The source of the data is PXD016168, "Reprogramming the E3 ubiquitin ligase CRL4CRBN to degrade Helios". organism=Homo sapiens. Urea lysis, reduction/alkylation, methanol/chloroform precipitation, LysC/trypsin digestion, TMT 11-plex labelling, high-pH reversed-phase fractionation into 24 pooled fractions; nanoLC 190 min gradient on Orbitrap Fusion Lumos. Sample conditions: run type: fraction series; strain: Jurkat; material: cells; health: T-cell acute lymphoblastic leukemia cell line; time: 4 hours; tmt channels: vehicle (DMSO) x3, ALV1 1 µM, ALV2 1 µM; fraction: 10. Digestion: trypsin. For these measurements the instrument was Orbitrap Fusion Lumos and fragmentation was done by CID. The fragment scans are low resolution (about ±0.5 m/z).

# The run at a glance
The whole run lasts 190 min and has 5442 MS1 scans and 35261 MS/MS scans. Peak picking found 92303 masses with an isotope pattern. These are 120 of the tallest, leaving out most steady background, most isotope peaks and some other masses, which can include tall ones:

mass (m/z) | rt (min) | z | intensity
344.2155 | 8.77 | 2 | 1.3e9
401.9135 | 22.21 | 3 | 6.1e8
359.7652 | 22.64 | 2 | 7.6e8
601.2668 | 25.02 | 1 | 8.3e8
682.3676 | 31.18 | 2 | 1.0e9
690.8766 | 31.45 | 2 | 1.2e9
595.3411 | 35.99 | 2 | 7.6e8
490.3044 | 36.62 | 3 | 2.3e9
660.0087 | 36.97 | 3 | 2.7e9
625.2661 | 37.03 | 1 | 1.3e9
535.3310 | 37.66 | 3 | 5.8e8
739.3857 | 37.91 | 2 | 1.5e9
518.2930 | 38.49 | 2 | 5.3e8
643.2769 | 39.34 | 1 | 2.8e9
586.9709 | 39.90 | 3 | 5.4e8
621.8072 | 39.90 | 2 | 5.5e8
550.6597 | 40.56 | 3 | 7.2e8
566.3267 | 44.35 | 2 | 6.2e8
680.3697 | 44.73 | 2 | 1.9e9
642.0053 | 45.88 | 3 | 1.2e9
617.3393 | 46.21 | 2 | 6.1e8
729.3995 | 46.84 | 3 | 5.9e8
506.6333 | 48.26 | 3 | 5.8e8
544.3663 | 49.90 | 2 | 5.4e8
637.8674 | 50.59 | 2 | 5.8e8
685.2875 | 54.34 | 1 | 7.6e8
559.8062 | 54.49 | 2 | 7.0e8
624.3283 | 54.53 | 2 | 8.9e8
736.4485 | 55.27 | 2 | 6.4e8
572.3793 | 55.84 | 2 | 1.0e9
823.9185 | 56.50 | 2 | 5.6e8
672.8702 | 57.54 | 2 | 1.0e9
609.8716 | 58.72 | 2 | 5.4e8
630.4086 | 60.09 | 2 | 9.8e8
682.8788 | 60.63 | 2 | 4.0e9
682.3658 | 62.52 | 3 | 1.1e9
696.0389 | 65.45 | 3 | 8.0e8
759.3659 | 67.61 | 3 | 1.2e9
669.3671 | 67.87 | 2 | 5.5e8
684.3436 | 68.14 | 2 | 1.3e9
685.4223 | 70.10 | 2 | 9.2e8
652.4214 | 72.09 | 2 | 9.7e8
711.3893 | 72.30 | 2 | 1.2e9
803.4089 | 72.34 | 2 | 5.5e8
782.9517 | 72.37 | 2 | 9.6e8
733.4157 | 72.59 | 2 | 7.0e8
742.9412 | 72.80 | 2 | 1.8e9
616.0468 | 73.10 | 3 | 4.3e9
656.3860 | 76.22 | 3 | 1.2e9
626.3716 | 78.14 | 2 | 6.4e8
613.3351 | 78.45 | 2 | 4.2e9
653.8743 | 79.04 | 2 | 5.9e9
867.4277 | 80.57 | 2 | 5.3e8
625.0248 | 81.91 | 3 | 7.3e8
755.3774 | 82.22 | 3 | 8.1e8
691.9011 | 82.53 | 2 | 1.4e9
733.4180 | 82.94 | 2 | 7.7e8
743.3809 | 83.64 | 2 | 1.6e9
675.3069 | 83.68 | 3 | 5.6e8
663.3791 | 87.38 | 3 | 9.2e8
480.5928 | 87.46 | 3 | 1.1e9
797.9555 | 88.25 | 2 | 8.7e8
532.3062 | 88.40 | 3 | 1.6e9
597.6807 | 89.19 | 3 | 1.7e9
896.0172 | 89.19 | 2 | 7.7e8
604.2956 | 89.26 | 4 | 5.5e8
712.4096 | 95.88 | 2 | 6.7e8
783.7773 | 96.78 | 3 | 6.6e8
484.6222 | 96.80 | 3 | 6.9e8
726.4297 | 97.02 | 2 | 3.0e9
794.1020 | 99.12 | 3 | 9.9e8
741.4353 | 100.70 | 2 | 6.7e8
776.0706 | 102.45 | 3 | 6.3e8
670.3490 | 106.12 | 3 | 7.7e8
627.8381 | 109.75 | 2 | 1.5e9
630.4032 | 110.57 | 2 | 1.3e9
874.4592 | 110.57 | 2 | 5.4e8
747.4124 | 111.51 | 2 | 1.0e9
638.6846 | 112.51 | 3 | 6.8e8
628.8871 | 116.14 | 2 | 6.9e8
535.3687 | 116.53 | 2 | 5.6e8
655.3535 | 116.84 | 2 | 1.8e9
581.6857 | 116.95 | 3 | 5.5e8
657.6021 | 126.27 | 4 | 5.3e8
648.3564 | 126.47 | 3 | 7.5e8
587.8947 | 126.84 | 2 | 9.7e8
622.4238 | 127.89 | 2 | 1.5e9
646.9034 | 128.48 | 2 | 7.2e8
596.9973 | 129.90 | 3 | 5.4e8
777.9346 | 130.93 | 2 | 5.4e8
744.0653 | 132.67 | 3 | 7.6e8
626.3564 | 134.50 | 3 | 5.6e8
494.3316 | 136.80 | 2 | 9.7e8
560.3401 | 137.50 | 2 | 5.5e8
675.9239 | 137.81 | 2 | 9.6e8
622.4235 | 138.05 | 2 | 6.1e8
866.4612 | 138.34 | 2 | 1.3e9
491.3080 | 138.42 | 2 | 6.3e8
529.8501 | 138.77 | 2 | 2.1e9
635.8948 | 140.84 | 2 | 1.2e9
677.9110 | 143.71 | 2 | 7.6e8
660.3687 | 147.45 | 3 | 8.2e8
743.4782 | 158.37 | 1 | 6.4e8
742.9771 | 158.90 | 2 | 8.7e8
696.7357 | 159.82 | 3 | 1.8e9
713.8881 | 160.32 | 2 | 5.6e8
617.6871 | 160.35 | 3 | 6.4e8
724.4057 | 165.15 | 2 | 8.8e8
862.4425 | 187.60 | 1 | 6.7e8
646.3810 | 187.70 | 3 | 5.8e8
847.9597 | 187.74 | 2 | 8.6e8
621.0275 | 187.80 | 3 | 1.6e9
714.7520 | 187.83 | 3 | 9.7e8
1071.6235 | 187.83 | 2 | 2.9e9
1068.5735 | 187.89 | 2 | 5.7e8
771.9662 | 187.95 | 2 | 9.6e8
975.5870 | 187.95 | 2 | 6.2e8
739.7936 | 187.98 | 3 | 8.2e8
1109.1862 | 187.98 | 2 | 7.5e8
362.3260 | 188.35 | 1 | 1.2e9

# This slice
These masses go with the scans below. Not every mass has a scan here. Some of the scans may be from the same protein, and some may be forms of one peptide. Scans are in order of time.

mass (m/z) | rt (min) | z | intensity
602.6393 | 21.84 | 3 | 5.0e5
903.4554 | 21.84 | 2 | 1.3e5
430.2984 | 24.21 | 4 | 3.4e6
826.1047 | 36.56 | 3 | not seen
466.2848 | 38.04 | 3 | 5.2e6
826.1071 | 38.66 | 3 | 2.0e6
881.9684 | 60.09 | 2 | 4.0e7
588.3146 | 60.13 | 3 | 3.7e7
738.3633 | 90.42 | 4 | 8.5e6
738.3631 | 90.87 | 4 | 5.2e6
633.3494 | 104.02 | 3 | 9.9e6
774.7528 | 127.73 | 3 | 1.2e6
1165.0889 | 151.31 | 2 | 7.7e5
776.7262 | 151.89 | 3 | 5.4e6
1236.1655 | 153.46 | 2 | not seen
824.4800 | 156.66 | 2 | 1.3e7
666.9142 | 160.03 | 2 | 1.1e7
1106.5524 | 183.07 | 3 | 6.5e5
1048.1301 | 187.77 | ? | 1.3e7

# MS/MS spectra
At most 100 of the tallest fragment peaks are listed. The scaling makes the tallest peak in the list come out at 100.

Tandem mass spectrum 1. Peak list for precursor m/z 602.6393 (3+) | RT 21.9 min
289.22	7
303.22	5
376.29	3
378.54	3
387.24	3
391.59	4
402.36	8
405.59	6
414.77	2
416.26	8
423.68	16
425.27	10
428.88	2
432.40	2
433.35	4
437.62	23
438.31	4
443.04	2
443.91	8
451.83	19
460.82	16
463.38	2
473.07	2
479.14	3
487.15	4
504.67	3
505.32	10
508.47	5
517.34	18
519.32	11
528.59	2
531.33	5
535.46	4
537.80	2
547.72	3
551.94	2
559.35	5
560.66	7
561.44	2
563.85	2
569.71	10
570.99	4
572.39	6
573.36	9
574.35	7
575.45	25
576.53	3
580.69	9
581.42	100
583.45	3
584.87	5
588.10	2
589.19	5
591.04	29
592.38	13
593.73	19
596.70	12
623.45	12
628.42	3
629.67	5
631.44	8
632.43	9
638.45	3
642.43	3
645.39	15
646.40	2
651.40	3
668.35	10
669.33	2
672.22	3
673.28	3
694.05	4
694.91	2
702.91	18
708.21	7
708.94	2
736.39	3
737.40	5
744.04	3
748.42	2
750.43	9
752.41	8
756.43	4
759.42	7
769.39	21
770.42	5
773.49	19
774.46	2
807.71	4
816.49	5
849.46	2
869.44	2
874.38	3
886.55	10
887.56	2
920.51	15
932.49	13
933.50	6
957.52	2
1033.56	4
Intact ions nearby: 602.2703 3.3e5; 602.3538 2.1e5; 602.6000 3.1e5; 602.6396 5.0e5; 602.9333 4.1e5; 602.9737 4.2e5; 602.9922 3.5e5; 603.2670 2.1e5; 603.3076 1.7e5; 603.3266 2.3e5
Match: (+229.16)-QM(+15.99)ENTALQNEVQR (0.90)
Peaks accounted for: 303.22 y(2), 402.36 y(3), 531.33 y(4), 645.39 y(5), 773.49 y(6), 387.24 y(6)^2, 886.55 y(7), 957.52 y(8), 651.40 y(11)^2, 505.32 b(2), 748.42 b(4), 849.46 b(5), 920.51 b(6), 460.82 b(6)^2, 1033.56 b(7), 517.34 b(7)^2, 581.42 b(8)^2, 702.91 b(10)^2, 752.41 b(11)^2, 451.83 b(6)-H2O^2, 596.70 prec-H2O^3, 646.40 y(5) isotope, 774.46 y(6) isotope, 887.56 y(7) isotope

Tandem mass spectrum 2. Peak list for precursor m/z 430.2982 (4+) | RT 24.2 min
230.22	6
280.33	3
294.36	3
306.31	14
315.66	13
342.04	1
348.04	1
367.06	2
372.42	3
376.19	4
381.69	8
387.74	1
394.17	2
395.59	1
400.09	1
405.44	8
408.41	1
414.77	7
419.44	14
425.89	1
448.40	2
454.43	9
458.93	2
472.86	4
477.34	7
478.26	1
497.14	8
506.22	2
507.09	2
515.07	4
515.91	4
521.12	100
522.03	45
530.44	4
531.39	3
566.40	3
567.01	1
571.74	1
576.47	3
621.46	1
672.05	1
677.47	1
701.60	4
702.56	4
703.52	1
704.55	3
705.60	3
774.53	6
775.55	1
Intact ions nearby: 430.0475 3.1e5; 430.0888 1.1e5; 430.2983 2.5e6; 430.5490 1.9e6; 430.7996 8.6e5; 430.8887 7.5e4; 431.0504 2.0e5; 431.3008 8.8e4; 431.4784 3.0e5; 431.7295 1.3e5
Match: (+229.16)-K(+229.16)K(+229.16)PTVTK(+229.16) (0.99)
Peaks accounted for: 376.19 y(1), 477.34 y(2), 576.47 y(3), 774.53 y(5), 566.40 y(6)^2, 294.36 b(1)^2, 472.86 b(2)^2, 521.12 b(3)^2, 478.26 y(2) isotope, 775.55 y(5) isotope

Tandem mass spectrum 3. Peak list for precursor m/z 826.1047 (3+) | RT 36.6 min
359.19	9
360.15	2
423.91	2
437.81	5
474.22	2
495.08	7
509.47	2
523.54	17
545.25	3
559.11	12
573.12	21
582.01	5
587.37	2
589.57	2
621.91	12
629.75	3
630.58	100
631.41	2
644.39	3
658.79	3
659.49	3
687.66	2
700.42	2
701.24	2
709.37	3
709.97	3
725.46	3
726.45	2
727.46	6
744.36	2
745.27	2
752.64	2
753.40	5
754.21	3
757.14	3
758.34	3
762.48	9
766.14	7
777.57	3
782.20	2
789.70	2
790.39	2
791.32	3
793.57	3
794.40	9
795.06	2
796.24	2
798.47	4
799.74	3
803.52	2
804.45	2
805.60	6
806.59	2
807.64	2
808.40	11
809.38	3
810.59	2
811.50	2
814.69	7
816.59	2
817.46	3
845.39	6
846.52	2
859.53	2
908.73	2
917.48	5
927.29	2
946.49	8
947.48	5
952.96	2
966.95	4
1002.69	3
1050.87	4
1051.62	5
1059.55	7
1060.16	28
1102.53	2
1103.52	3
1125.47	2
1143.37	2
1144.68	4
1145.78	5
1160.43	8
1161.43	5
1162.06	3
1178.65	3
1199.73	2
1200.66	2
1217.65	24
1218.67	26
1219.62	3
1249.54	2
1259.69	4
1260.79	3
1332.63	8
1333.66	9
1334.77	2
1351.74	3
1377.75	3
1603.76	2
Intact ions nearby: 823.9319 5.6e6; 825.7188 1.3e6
Match: (+229.16)-K(+229.16)GTENGVN(+0.98)GTLTSNVADSPR (0.95) or (+229.16)-K(+229.16)GTEN(+0.98)GVNGTLTSNVADSPR (0.05)
The doubt is over which residue is modified.
Fragments explained for the leading candidate: 359.19 y(3), 474.22 y(4), 545.25 y(5), 758.34 y(7), 845.39 y(8), 946.49 y(9), 1160.43 y(11), 1217.65 y(12), 1332.63 y(13), 437.81 b(4)^2, 523.54 b(6)^2, 1144.68 b(7), 573.12 b(7)^2, 1259.69 b(8), 630.58 b(8)^2, 709.37 b(10)^2, 816.59 b(12)^2, 727.46 b(3)-H2O, 808.40 b(12)-NH3^2, 360.15 y(3) isotope, 947.48 y(9) isotope, 1161.43 y(11) isotope, 1260.79 b(8) isotope

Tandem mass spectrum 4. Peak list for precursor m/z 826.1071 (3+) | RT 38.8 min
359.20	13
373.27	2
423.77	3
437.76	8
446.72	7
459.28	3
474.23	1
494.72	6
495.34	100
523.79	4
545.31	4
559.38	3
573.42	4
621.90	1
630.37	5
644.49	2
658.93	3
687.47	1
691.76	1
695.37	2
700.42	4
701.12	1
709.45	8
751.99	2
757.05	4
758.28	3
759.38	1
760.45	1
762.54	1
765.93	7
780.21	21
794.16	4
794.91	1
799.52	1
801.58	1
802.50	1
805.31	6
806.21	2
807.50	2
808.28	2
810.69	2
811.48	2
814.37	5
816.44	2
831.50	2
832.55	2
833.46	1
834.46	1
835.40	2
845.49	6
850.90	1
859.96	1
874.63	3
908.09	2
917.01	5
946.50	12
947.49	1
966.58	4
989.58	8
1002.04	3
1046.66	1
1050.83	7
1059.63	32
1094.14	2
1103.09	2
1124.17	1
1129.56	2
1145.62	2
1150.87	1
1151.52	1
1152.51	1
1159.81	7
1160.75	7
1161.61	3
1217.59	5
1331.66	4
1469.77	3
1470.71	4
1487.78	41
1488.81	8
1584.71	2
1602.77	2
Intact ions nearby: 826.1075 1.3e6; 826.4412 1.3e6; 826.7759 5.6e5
Same precursor as scan 3, but 2 min later. A modification may sit on another residue here, which would move the fragments between the two sites. Recurring here: scan 3's b(10)^2, b(12)^2, y(3), y(5), y(8), y(9), y(11) and y(12).
Match: (+229.16)-K(+229.16)GTEN(+0.98)GVNGTLTSNVADSPR (0.98)
Peaks accounted for: 359.20 y(3), 545.31 y(5), 845.49 y(8), 946.50 y(9), 1160.75 y(11), 1217.59 y(12), 1331.66 y(13), 1487.78 y(15), 1602.77 y(16), 644.49 b(2), 874.63 b(4), 437.76 b(4)^2, 989.58 b(5), 495.34 b(5)^2, 523.79 b(6)^2, 573.42 b(7)^2, 630.37 b(8)^2, 658.93 b(9)^2, 709.45 b(10)^2, 765.93 b(11)^2, 816.44 b(12)^2, 966.58 b(15)^2, 1002.04 b(16)^2, 1103.09 b(18)^2, 1469.77 y(15)-H2O, 1470.71 y(15)-NH3, 700.42 b(10)-H2O^2, 757.05 b(11)-H2O^2, 807.50 b(12)-H2O^2, 559.38 a(1), 1059.63 b(17)^2 or y(10), 947.49 y(9) isotope, 1161.61 y(11) isotope, 1488.81 y(15) isotope

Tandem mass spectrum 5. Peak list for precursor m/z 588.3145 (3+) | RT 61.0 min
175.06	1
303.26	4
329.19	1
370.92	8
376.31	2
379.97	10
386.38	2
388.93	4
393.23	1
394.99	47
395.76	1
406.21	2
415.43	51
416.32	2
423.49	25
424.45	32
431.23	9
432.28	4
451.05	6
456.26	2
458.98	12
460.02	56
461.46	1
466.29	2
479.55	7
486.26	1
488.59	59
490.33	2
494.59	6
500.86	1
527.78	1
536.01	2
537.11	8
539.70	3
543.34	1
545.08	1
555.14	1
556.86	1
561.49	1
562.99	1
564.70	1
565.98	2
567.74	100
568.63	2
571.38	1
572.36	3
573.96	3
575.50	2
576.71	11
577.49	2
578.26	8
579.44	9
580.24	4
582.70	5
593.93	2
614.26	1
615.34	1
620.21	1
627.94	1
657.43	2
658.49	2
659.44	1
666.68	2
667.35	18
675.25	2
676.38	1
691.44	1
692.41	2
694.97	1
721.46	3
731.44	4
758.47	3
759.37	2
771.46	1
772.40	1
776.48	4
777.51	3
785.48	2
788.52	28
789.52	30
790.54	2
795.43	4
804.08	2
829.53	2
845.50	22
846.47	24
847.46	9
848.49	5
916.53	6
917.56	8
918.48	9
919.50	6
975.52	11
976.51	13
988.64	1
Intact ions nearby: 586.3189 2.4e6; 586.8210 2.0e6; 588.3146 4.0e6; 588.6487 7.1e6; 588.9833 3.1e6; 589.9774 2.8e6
Match: (+229.16)-TGADTTAAGPLFQQR (0.99)
Peaks accounted for: 431.23 y(3), 578.26 y(4), 788.52 y(6), 394.99 y(6)^2, 845.50 y(7), 423.49 y(7)^2, 916.53 y(8), 458.98 y(8)^2, 776.48 b(6), 424.45 b(7)^2, 918.48 b(8), 460.02 b(8)^2, 975.52 b(9), 488.59 b(9)^2, 667.35 b(12)^2, 657.43 b(5)-H2O, 758.47 b(6)-H2O, 415.43 b(7)-H2O^2, 759.37 b(6)-H2O isotope, 919.50 b(8) isotope

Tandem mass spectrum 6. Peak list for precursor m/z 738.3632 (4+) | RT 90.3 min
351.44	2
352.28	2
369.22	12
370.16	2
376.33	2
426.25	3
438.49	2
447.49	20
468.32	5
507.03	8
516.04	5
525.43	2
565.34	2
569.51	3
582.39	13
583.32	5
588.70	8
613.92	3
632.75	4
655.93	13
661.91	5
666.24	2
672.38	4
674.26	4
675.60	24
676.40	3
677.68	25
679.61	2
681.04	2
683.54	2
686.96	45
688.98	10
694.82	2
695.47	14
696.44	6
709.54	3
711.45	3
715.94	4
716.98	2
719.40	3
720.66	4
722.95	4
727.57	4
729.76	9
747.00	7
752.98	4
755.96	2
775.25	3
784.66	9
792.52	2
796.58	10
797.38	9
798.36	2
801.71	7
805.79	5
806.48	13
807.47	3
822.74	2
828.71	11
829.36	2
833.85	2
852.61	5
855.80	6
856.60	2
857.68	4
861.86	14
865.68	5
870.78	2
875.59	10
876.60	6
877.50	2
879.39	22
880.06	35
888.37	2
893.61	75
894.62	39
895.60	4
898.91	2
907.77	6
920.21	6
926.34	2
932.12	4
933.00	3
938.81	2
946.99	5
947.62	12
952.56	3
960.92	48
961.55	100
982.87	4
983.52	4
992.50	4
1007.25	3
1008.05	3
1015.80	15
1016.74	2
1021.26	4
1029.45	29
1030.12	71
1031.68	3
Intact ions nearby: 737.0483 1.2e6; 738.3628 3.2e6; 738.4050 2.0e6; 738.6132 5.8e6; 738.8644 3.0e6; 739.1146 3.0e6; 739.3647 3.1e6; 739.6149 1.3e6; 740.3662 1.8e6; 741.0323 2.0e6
Match: (+229.16)-FNTQC(+57.02)TRPDC(+57.02)TFYHPTINVPPR (0.99)
Peaks accounted for: 369.22 y(3), 468.32 y(4), 582.39 y(5), 695.47 y(6), 796.58 y(7), 893.61 y(8), 447.49 y(8)^2, 675.60 b(9)^2, 879.39 b(12)^2, 960.92 b(13)^2, 1029.45 b(14)^2, 686.96 b(14)^3, 828.71 b(18)^3, 875.59 y(8)-H2O, 370.16 y(3) isotope, 583.32 y(5) isotope, 696.44 y(6) isotope, 894.62 y(8) isotope

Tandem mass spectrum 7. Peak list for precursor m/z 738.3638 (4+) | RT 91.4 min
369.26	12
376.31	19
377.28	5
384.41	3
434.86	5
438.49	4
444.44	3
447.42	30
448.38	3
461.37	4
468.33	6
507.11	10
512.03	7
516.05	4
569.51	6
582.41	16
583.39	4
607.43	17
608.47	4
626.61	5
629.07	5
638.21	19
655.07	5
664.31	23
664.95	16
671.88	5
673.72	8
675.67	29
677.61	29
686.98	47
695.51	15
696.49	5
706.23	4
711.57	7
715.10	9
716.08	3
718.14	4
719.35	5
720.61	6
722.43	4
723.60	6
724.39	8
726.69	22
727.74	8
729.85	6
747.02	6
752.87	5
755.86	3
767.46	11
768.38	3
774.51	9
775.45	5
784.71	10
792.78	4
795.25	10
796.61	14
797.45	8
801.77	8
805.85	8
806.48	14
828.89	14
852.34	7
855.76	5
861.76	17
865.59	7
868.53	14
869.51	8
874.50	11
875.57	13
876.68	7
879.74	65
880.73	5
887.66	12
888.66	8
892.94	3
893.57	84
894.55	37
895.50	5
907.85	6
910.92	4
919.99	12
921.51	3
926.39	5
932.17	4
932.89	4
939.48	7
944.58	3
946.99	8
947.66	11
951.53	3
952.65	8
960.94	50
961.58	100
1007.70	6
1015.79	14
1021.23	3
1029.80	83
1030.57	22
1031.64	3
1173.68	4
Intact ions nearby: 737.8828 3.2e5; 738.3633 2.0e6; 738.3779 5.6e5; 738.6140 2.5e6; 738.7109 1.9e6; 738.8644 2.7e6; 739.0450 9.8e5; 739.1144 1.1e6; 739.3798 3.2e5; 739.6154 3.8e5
The same precursor as scan 6. Shared peaks include that scan's b(14)^3, y(3), y(4), y(5), y(6), y(7), y(8) and y(8)^2.
Match: (+229.16)-FNTQC(+57.02)TRPDC(+57.02)TFYHPTINVPPR (0.99)
Peaks accounted for: 369.26 y(3), 468.33 y(4), 582.41 y(5), 695.51 y(6), 796.61 y(7), 893.57 y(8), 447.42 y(8)^2, 801.77 y(13)^2, 675.67 b(9)^2, 879.74 b(12)^2, 960.94 b(13)^2, 1029.80 b(14)^2, 686.98 b(14)^3, 861.76 b(19)^3, 875.57 y(8)-H2O, 583.39 y(5) isotope, 696.49 y(6) isotope, 797.45 y(7) isotope, 876.68 y(8)-H2O isotope, 894.55 y(8) isotope

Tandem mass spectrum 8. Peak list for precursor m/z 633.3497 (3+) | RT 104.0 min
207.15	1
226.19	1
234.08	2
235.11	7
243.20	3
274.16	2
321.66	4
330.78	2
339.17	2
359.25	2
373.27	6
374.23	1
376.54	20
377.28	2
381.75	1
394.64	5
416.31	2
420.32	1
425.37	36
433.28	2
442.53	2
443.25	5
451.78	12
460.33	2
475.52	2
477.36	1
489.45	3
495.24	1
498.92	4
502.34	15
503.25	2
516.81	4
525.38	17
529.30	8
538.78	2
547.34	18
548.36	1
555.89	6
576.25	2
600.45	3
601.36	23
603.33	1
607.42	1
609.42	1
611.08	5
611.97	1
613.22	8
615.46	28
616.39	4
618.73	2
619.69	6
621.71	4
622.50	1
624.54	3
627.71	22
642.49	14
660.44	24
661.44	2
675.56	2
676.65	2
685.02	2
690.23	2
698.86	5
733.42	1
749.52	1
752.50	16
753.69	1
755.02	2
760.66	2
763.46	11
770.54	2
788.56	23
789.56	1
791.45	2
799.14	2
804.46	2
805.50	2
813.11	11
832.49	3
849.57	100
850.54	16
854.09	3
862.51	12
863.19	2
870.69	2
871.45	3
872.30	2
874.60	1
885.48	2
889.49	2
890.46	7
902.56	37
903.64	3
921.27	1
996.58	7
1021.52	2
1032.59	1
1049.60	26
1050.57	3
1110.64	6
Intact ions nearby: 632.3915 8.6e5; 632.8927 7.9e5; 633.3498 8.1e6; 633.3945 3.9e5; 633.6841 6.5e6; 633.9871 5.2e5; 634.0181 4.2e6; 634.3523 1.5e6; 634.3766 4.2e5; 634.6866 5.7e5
Match: (+229.16)-ETSLQNFPHIEVVR (0.99)
Peaks accounted for: 373.27 y(3), 502.34 y(4), 615.46 y(5), 752.50 y(6), 849.57 y(7), 425.37 y(7)^2, 996.58 y(8), 498.92 y(8)^2, 1110.64 y(9), 555.89 y(9)^2, 359.25 b(1), 547.34 b(3), 660.44 b(4), 788.56 b(5), 902.56 b(6), 1049.60 b(7), 525.38 b(7)^2, 698.86 b(10)^2, 763.46 b(11)^2, 813.11 b(12)^2, 862.51 b(13)^2, 832.49 y(7)-NH3, 529.30 b(3)-H2O, 642.49 b(9)^2 or b(4)-H2O, 627.71 prec-H2O^3, 374.23 y(3) isotope, 503.25 y(4) isotope, 548.36 b(3) isotope, 616.39 y(5) isotope, 661.44 b(4) isotope, 753.69 y(6) isotope, 789.56 b(5) isotope, 850.54 y(7) isotope, 903.64 b(6) isotope, 1050.57 b(7) isotope

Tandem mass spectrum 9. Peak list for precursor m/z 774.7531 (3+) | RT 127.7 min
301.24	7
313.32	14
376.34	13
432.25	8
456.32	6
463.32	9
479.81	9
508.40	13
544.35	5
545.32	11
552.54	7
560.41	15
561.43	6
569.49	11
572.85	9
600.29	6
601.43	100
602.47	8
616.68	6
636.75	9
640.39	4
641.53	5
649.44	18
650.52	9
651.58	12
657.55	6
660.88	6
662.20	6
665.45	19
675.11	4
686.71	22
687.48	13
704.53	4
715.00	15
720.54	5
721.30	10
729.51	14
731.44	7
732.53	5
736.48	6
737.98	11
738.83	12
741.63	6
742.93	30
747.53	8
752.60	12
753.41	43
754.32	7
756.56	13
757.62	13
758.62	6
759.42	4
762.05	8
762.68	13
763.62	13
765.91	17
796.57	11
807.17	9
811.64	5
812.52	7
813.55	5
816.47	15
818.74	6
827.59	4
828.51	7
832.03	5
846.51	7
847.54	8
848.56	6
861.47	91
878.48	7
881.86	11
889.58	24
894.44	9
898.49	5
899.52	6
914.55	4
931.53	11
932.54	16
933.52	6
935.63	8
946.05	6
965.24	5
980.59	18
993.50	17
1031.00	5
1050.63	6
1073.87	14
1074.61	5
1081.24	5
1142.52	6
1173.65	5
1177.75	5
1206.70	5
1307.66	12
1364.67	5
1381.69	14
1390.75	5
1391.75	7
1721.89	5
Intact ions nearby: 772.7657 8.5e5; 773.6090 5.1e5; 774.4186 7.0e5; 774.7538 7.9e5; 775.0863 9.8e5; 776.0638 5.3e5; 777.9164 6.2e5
Match: (+42.01)-M(+15.99)ELLGEYVGQEGK(+229.16)PQK(+229.16) (0.99)
Peaks accounted for: 376.34 y(1), 601.43 y(3), 479.81 y(4)^2, 508.40 y(5)^2, 572.85 y(6)^2, 665.45 y(8)^2, 715.00 y(9)^2, 796.57 y(10)^2, 889.58 y(12)^2, 946.05 y(13)^2, 432.25 b(3), 545.32 b(4), 731.44 b(6), 894.44 b(7), 993.50 b(8), 1050.63 b(9), 1307.66 b(11), 1364.67 b(12), 1721.89 b(13), 861.47 b(13)^2 or y(11)^2

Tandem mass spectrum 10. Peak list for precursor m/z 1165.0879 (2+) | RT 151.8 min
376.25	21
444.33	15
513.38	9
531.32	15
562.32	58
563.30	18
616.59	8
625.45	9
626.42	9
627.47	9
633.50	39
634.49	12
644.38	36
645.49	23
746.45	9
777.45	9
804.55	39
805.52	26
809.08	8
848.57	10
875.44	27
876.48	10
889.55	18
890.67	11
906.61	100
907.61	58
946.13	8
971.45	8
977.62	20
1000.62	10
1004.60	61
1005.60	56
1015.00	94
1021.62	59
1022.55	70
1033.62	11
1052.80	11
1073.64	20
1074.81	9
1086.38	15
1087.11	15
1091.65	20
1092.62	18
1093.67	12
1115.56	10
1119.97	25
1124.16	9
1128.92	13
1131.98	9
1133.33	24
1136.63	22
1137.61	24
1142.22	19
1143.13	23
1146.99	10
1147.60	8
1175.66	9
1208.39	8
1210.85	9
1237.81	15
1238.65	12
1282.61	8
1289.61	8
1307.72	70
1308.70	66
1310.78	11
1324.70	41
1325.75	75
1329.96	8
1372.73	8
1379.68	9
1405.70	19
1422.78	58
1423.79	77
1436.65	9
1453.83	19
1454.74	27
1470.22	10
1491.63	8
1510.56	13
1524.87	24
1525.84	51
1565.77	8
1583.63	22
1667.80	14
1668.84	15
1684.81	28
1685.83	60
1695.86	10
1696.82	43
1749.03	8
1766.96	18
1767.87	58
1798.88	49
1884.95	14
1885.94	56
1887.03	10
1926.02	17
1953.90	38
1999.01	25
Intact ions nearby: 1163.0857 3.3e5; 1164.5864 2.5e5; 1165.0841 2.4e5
Match: (+229.16)-TISLC(+57.02)AESTDDC(+57.02)LAWK(+229.16) at M+1 (0.99)
Peaks accounted for: 376.25 y(1), 562.32 y(2), 633.50 y(3), 746.45 y(4), 906.61 y(5), 1021.62 y(6), 1136.63 y(7), 1237.81 y(8), 1324.70 y(9), 1453.83 y(10), 1524.87 y(11), 1684.81 y(12), 1884.95 y(14), 444.33 b(2), 531.32 b(3), 644.38 b(4), 804.55 b(5), 875.44 b(6), 1004.60 b(7), 1091.65 b(8), 1307.72 b(10), 1422.78 b(11), 1695.86 b(13), 1766.96 b(14), 889.55 y(5)-NH3, 1667.80 y(12)-NH3, 513.38 b(3)-H2O, 626.42 b(4)-H2O, 1073.64 b(8)-H2O, 1289.61 b(10)-H2O, 1565.77 b(12)-NH3, 1749.03 b(14)-H2O, 563.30 y(2) isotope, 634.49 y(3) isotope, 805.52 b(5) isotope, 876.48 b(6) isotope, 890.67 y(5)-NH3 isotope, 907.61 y(5) isotope, 1074.81 b(8)-H2O isotope, 1238.65 y(8) isotope, 1308.70 b(10) isotope, 1668.84 y(12)-NH3 isotope

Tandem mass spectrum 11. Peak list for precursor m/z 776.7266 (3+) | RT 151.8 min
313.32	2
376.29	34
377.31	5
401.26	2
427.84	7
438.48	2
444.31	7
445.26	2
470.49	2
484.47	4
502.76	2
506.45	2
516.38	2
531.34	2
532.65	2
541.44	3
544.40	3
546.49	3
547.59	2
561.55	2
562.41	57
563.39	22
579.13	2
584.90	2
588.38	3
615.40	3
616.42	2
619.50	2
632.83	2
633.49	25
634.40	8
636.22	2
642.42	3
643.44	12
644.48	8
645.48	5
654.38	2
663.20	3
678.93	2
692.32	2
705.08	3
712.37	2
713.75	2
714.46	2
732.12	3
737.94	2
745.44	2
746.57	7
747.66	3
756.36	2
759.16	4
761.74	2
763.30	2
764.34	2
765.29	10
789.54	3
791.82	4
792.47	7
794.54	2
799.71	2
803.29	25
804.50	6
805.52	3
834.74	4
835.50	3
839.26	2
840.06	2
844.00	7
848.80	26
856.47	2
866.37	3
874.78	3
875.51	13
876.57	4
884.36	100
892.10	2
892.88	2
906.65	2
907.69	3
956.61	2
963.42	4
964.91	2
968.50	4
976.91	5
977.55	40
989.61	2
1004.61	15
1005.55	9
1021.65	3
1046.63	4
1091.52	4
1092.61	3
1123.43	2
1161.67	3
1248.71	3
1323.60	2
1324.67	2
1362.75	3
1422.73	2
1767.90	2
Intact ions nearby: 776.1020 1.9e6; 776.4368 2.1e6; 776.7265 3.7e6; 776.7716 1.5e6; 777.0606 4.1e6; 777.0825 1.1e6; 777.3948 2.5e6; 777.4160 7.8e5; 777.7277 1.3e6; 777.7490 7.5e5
Match: (+229.16)-TISLC(+57.02)AESTDDC(+57.02)LAWK(+229.16) (0.99)
Peaks accounted for: 376.29 y(1), 562.41 y(2), 633.49 y(3), 746.57 y(4), 1021.65 y(6), 444.31 b(2), 531.34 b(3), 875.51 b(6), 1004.61 b(7), 1091.52 b(8), 546.49 b(8)^2, 1422.73 b(11), 848.80 b(13)^2, 884.36 b(14)^2, 544.40 y(2)-H2O, 615.40 y(3)-H2O, 377.31 y(1) isotope, 445.26 b(2) isotope, 563.39 y(2) isotope, 634.40 y(3) isotope, 747.66 y(4) isotope, 876.57 b(6) isotope, 1005.55 b(7) isotope, 1092.61 b(8) isotope

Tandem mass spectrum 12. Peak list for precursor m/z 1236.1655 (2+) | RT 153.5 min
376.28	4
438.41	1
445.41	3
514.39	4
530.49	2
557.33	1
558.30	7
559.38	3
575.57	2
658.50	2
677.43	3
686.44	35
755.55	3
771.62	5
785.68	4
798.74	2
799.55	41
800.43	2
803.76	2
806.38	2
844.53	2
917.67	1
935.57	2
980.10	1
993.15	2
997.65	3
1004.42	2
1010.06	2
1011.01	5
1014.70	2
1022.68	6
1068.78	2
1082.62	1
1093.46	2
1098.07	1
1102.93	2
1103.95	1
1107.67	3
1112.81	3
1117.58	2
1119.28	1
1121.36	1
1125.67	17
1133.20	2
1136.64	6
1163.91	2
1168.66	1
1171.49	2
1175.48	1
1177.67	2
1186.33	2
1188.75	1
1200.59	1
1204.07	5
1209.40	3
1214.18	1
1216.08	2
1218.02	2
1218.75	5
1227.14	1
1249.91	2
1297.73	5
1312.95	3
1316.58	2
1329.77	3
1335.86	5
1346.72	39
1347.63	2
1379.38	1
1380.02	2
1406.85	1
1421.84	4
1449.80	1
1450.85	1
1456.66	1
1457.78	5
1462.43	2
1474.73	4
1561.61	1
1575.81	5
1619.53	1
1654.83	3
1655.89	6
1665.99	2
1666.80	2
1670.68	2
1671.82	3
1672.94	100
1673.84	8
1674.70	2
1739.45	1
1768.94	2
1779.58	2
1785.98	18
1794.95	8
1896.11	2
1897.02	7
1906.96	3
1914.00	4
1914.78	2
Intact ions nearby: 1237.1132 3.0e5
Match: (+229.16)-NTIQLPTQPLNSEEWDK(+229.16) (0.99)
Peaks accounted for: 376.28 y(1), 677.43 y(3), 806.38 y(4), 935.57 y(5), 1022.68 y(6), 1136.64 y(7), 1346.72 y(9), 1474.73 y(10), 1575.81 y(11), 1672.94 y(12), 1785.98 y(13), 1914.00 y(14), 445.41 b(2), 558.30 b(3), 686.44 b(4), 799.55 b(5), 997.65 b(7), 1125.67 b(8), 1335.86 b(10), 1794.95 b(14), 1329.77 y(9)-NH3, 1457.78 y(10)-NH3, 1654.83 y(12)-H2O, 1655.89 y(12)-NH3, 1897.02 y(14)-NH3, 1107.67 b(8)-H2O, 530.49 a(3), 771.62 a(5), 1421.84 a(11), 559.38 b(3) isotope, 800.43 b(5) isotope, 1347.63 y(9) isotope, 1673.84 y(12) isotope

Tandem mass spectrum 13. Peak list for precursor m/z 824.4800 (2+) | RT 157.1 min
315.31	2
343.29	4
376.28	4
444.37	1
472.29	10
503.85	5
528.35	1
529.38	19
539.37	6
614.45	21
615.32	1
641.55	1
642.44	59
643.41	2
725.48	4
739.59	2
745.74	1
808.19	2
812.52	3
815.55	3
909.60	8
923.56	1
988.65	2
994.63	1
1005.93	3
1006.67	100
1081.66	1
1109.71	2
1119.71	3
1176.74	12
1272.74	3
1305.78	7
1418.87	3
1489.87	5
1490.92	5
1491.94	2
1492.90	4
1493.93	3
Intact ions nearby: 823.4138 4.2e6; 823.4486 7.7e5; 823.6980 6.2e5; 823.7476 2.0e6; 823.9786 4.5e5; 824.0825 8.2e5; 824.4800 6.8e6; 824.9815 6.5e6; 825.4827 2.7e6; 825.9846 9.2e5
Match: (+229.16)-LEGLPPSWYK(+229.16) (0.99)
Peaks accounted for: 376.28 y(1), 539.37 y(2), 725.48 y(3), 812.52 y(4), 909.60 y(5), 1006.67 y(6), 503.85 y(6)^2, 1119.71 y(7), 1176.74 y(8), 1305.78 y(9), 343.29 b(1), 472.29 b(2), 529.38 b(3), 642.44 b(4), 739.59 b(5), 923.56 b(7), 1109.71 b(8), 1272.74 b(9), 988.65 y(6)-H2O, 315.31 a(1), 444.37 a(2), 614.45 a(4), 815.55 prec-H2O^2, 643.41 b(4) isotope

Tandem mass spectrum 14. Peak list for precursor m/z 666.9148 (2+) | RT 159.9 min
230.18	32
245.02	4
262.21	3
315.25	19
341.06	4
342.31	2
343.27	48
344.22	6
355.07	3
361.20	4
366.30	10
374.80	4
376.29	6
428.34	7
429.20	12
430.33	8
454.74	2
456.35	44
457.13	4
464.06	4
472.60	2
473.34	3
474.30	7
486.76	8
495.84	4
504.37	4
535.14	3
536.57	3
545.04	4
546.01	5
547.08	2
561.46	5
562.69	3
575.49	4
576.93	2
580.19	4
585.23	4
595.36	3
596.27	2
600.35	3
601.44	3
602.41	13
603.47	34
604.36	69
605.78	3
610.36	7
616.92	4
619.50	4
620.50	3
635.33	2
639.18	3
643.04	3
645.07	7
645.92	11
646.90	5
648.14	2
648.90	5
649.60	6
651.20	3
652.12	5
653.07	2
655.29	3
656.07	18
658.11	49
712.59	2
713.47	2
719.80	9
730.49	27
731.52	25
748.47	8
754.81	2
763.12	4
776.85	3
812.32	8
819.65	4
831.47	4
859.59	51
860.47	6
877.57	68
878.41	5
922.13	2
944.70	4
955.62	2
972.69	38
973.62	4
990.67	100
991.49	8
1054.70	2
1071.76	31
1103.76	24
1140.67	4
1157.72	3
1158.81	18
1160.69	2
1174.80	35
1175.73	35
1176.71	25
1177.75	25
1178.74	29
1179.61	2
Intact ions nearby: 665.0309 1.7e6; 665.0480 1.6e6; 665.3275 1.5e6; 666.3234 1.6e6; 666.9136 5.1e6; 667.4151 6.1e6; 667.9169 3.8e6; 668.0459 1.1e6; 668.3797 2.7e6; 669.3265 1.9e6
Match: (+229.16)-LLFQQLVSR (0.99)
Peaks accounted for: 262.21 y(2), 361.20 y(3), 474.30 y(4), 602.41 y(5), 730.49 y(6), 877.57 y(7), 990.67 y(8), 343.27 b(1), 456.35 b(2), 603.47 b(3), 859.59 b(5), 972.69 b(6), 1071.76 b(7), 1158.81 b(8), 955.62 b(6)-NH3, 1054.70 b(7)-NH3, 1140.67 b(8)-H2O, 315.25 a(1), 428.34 a(2), 575.49 a(3), 944.70 a(6), 658.11 prec-H2O^2, 878.41 y(7) isotope, 991.49 y(8) isotope

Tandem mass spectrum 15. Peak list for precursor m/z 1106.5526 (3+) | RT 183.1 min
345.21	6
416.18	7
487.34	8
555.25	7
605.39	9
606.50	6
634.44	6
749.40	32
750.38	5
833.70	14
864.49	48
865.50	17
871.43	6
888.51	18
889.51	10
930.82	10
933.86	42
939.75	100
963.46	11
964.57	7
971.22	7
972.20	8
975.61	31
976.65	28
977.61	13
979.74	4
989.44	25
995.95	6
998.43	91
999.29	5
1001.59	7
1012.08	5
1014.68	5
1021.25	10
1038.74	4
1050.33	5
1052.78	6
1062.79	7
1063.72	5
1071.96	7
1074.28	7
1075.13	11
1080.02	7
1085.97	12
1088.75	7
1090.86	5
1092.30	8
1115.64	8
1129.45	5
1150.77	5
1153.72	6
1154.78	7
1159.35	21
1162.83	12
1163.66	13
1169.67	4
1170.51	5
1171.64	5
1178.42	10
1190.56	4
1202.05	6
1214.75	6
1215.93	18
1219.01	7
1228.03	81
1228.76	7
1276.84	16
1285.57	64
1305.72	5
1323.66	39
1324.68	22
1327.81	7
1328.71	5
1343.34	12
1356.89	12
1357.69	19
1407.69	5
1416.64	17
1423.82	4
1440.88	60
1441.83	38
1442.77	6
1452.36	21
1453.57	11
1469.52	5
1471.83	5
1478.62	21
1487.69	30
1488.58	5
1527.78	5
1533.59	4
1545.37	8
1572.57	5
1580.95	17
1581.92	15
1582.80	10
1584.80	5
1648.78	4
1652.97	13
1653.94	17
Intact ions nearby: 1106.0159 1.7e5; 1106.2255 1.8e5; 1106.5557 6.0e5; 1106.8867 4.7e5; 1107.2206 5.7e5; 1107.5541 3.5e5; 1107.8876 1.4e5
Match: (+229.16)-DAAFDDVSGTDEGRPDLLVNLPGELESTR (0.99)
Peaks accounted for: 605.39 y(5), 888.51 y(8), 1001.59 y(9), 1115.64 y(10), 1214.75 y(11), 1327.81 y(12), 1440.88 y(13), 1652.97 y(15), 933.86 y(17)^2, 998.43 y(18)^2, 1178.42 y(22)^2, 1228.03 y(23)^2, 1285.57 y(24)^2, 1416.64 y(26)^2, 1487.69 y(28)^2, 416.18 b(2), 487.34 b(3), 634.44 b(4), 749.40 b(5), 864.49 b(6), 963.46 b(7), 1323.66 b(11), 833.70 b(14)^2, 939.75 b(16)^2, 995.95 b(17)^2, 1052.78 b(18)^2, 1159.35 b(20)^2, 1215.93 b(21)^2, 1572.57 b(28)^2, 871.43 y(8)-NH3, 1423.82 y(13)-NH3, 1190.56 b(10)-H2O, 1305.72 b(11)-H2O, 1648.78 b(14)-NH3, 1478.62 b(26)^2 or y(28)-H2O^2, 750.38 b(5) isotope, 865.50 b(6) isotope, 889.51 y(8) isotope, 964.57 b(7) isotope, 1324.68 b(11) isotope, 1328.71 y(12) isotope, 1441.83 y(13) isotope, 1653.94 y(15) isotope

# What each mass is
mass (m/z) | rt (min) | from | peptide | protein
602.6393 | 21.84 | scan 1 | (+229.16)-QM(+15.99)ENTALQNEVQR | TRIP11
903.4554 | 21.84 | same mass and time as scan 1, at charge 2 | (+229.16)-QM(+15.99)ENTALQNEVQR | TRIP11
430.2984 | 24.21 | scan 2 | (+229.16)-K(+229.16)K(+229.16)PTVTK(+229.16) | TRAM1
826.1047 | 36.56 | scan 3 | (+229.16)-K(+229.16)GTENGVN(+0.98)GTLTSNVADSPR (site uncertain) | TRAM1
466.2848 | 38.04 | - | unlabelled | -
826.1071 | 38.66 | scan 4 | (+229.16)-K(+229.16)GTEN(+0.98)GVNGTLTSNVADSPR | TRAM1
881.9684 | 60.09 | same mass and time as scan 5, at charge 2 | (+229.16)-TGADTTAAGPLFQQR | PQBP1
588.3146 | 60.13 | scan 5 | (+229.16)-TGADTTAAGPLFQQR | PQBP1
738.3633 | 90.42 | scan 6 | (+229.16)-FNTQC(+57.02)TRPDC(+57.02)TFYHPTINVPPR | ZC3H14
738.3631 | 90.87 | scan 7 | (+229.16)-FNTQC(+57.02)TRPDC(+57.02)TFYHPTINVPPR | ZC3H14
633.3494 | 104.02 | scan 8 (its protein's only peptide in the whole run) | (+229.16)-ETSLQNFPHIEVVR | RBBP8 (rests on one peptide)
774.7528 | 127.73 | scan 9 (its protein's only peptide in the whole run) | (+42.01)-M(+15.99)ELLGEYVGQEGK(+229.16)PQK(+229.16) | GON7 (rests on one peptide)
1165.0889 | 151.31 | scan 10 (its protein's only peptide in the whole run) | (+229.16)-TISLC(+57.02)AESTDDC(+57.02)LAWK(+229.16) at M+1 | PLEKHB2 (rests on one peptide)
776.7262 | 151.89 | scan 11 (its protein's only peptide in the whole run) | (+229.16)-TISLC(+57.02)AESTDDC(+57.02)LAWK(+229.16) | PLEKHB2 (rests on one peptide)
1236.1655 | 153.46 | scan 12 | (+229.16)-NTIQLPTQPLNSEEWDK(+229.16) | PRORP
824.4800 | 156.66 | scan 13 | (+229.16)-LEGLPPSWYK(+229.16) | PQBP1
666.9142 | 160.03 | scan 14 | (+229.16)-LLFQQLVSR | TICRR
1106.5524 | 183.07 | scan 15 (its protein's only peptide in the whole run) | (+229.16)-DAAFDDVSGTDEGRPDLLVNLPGELESTR | RPS6KC1 (rests on one peptide)
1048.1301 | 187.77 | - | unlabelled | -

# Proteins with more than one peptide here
- Scans 2, 3 and 4: 2 peptides of Translocating chain-associated membrane protein 1 (TRAM1, Q15629). These scans cover residues 336-342 and 348-367 of its 374 residues.
- Scans 5 and 13: 2 peptides of Polyglutamine-binding protein 1 (PQBP1, O60828). These scans cover residues 45-54 and 229-243 of its 265 residues.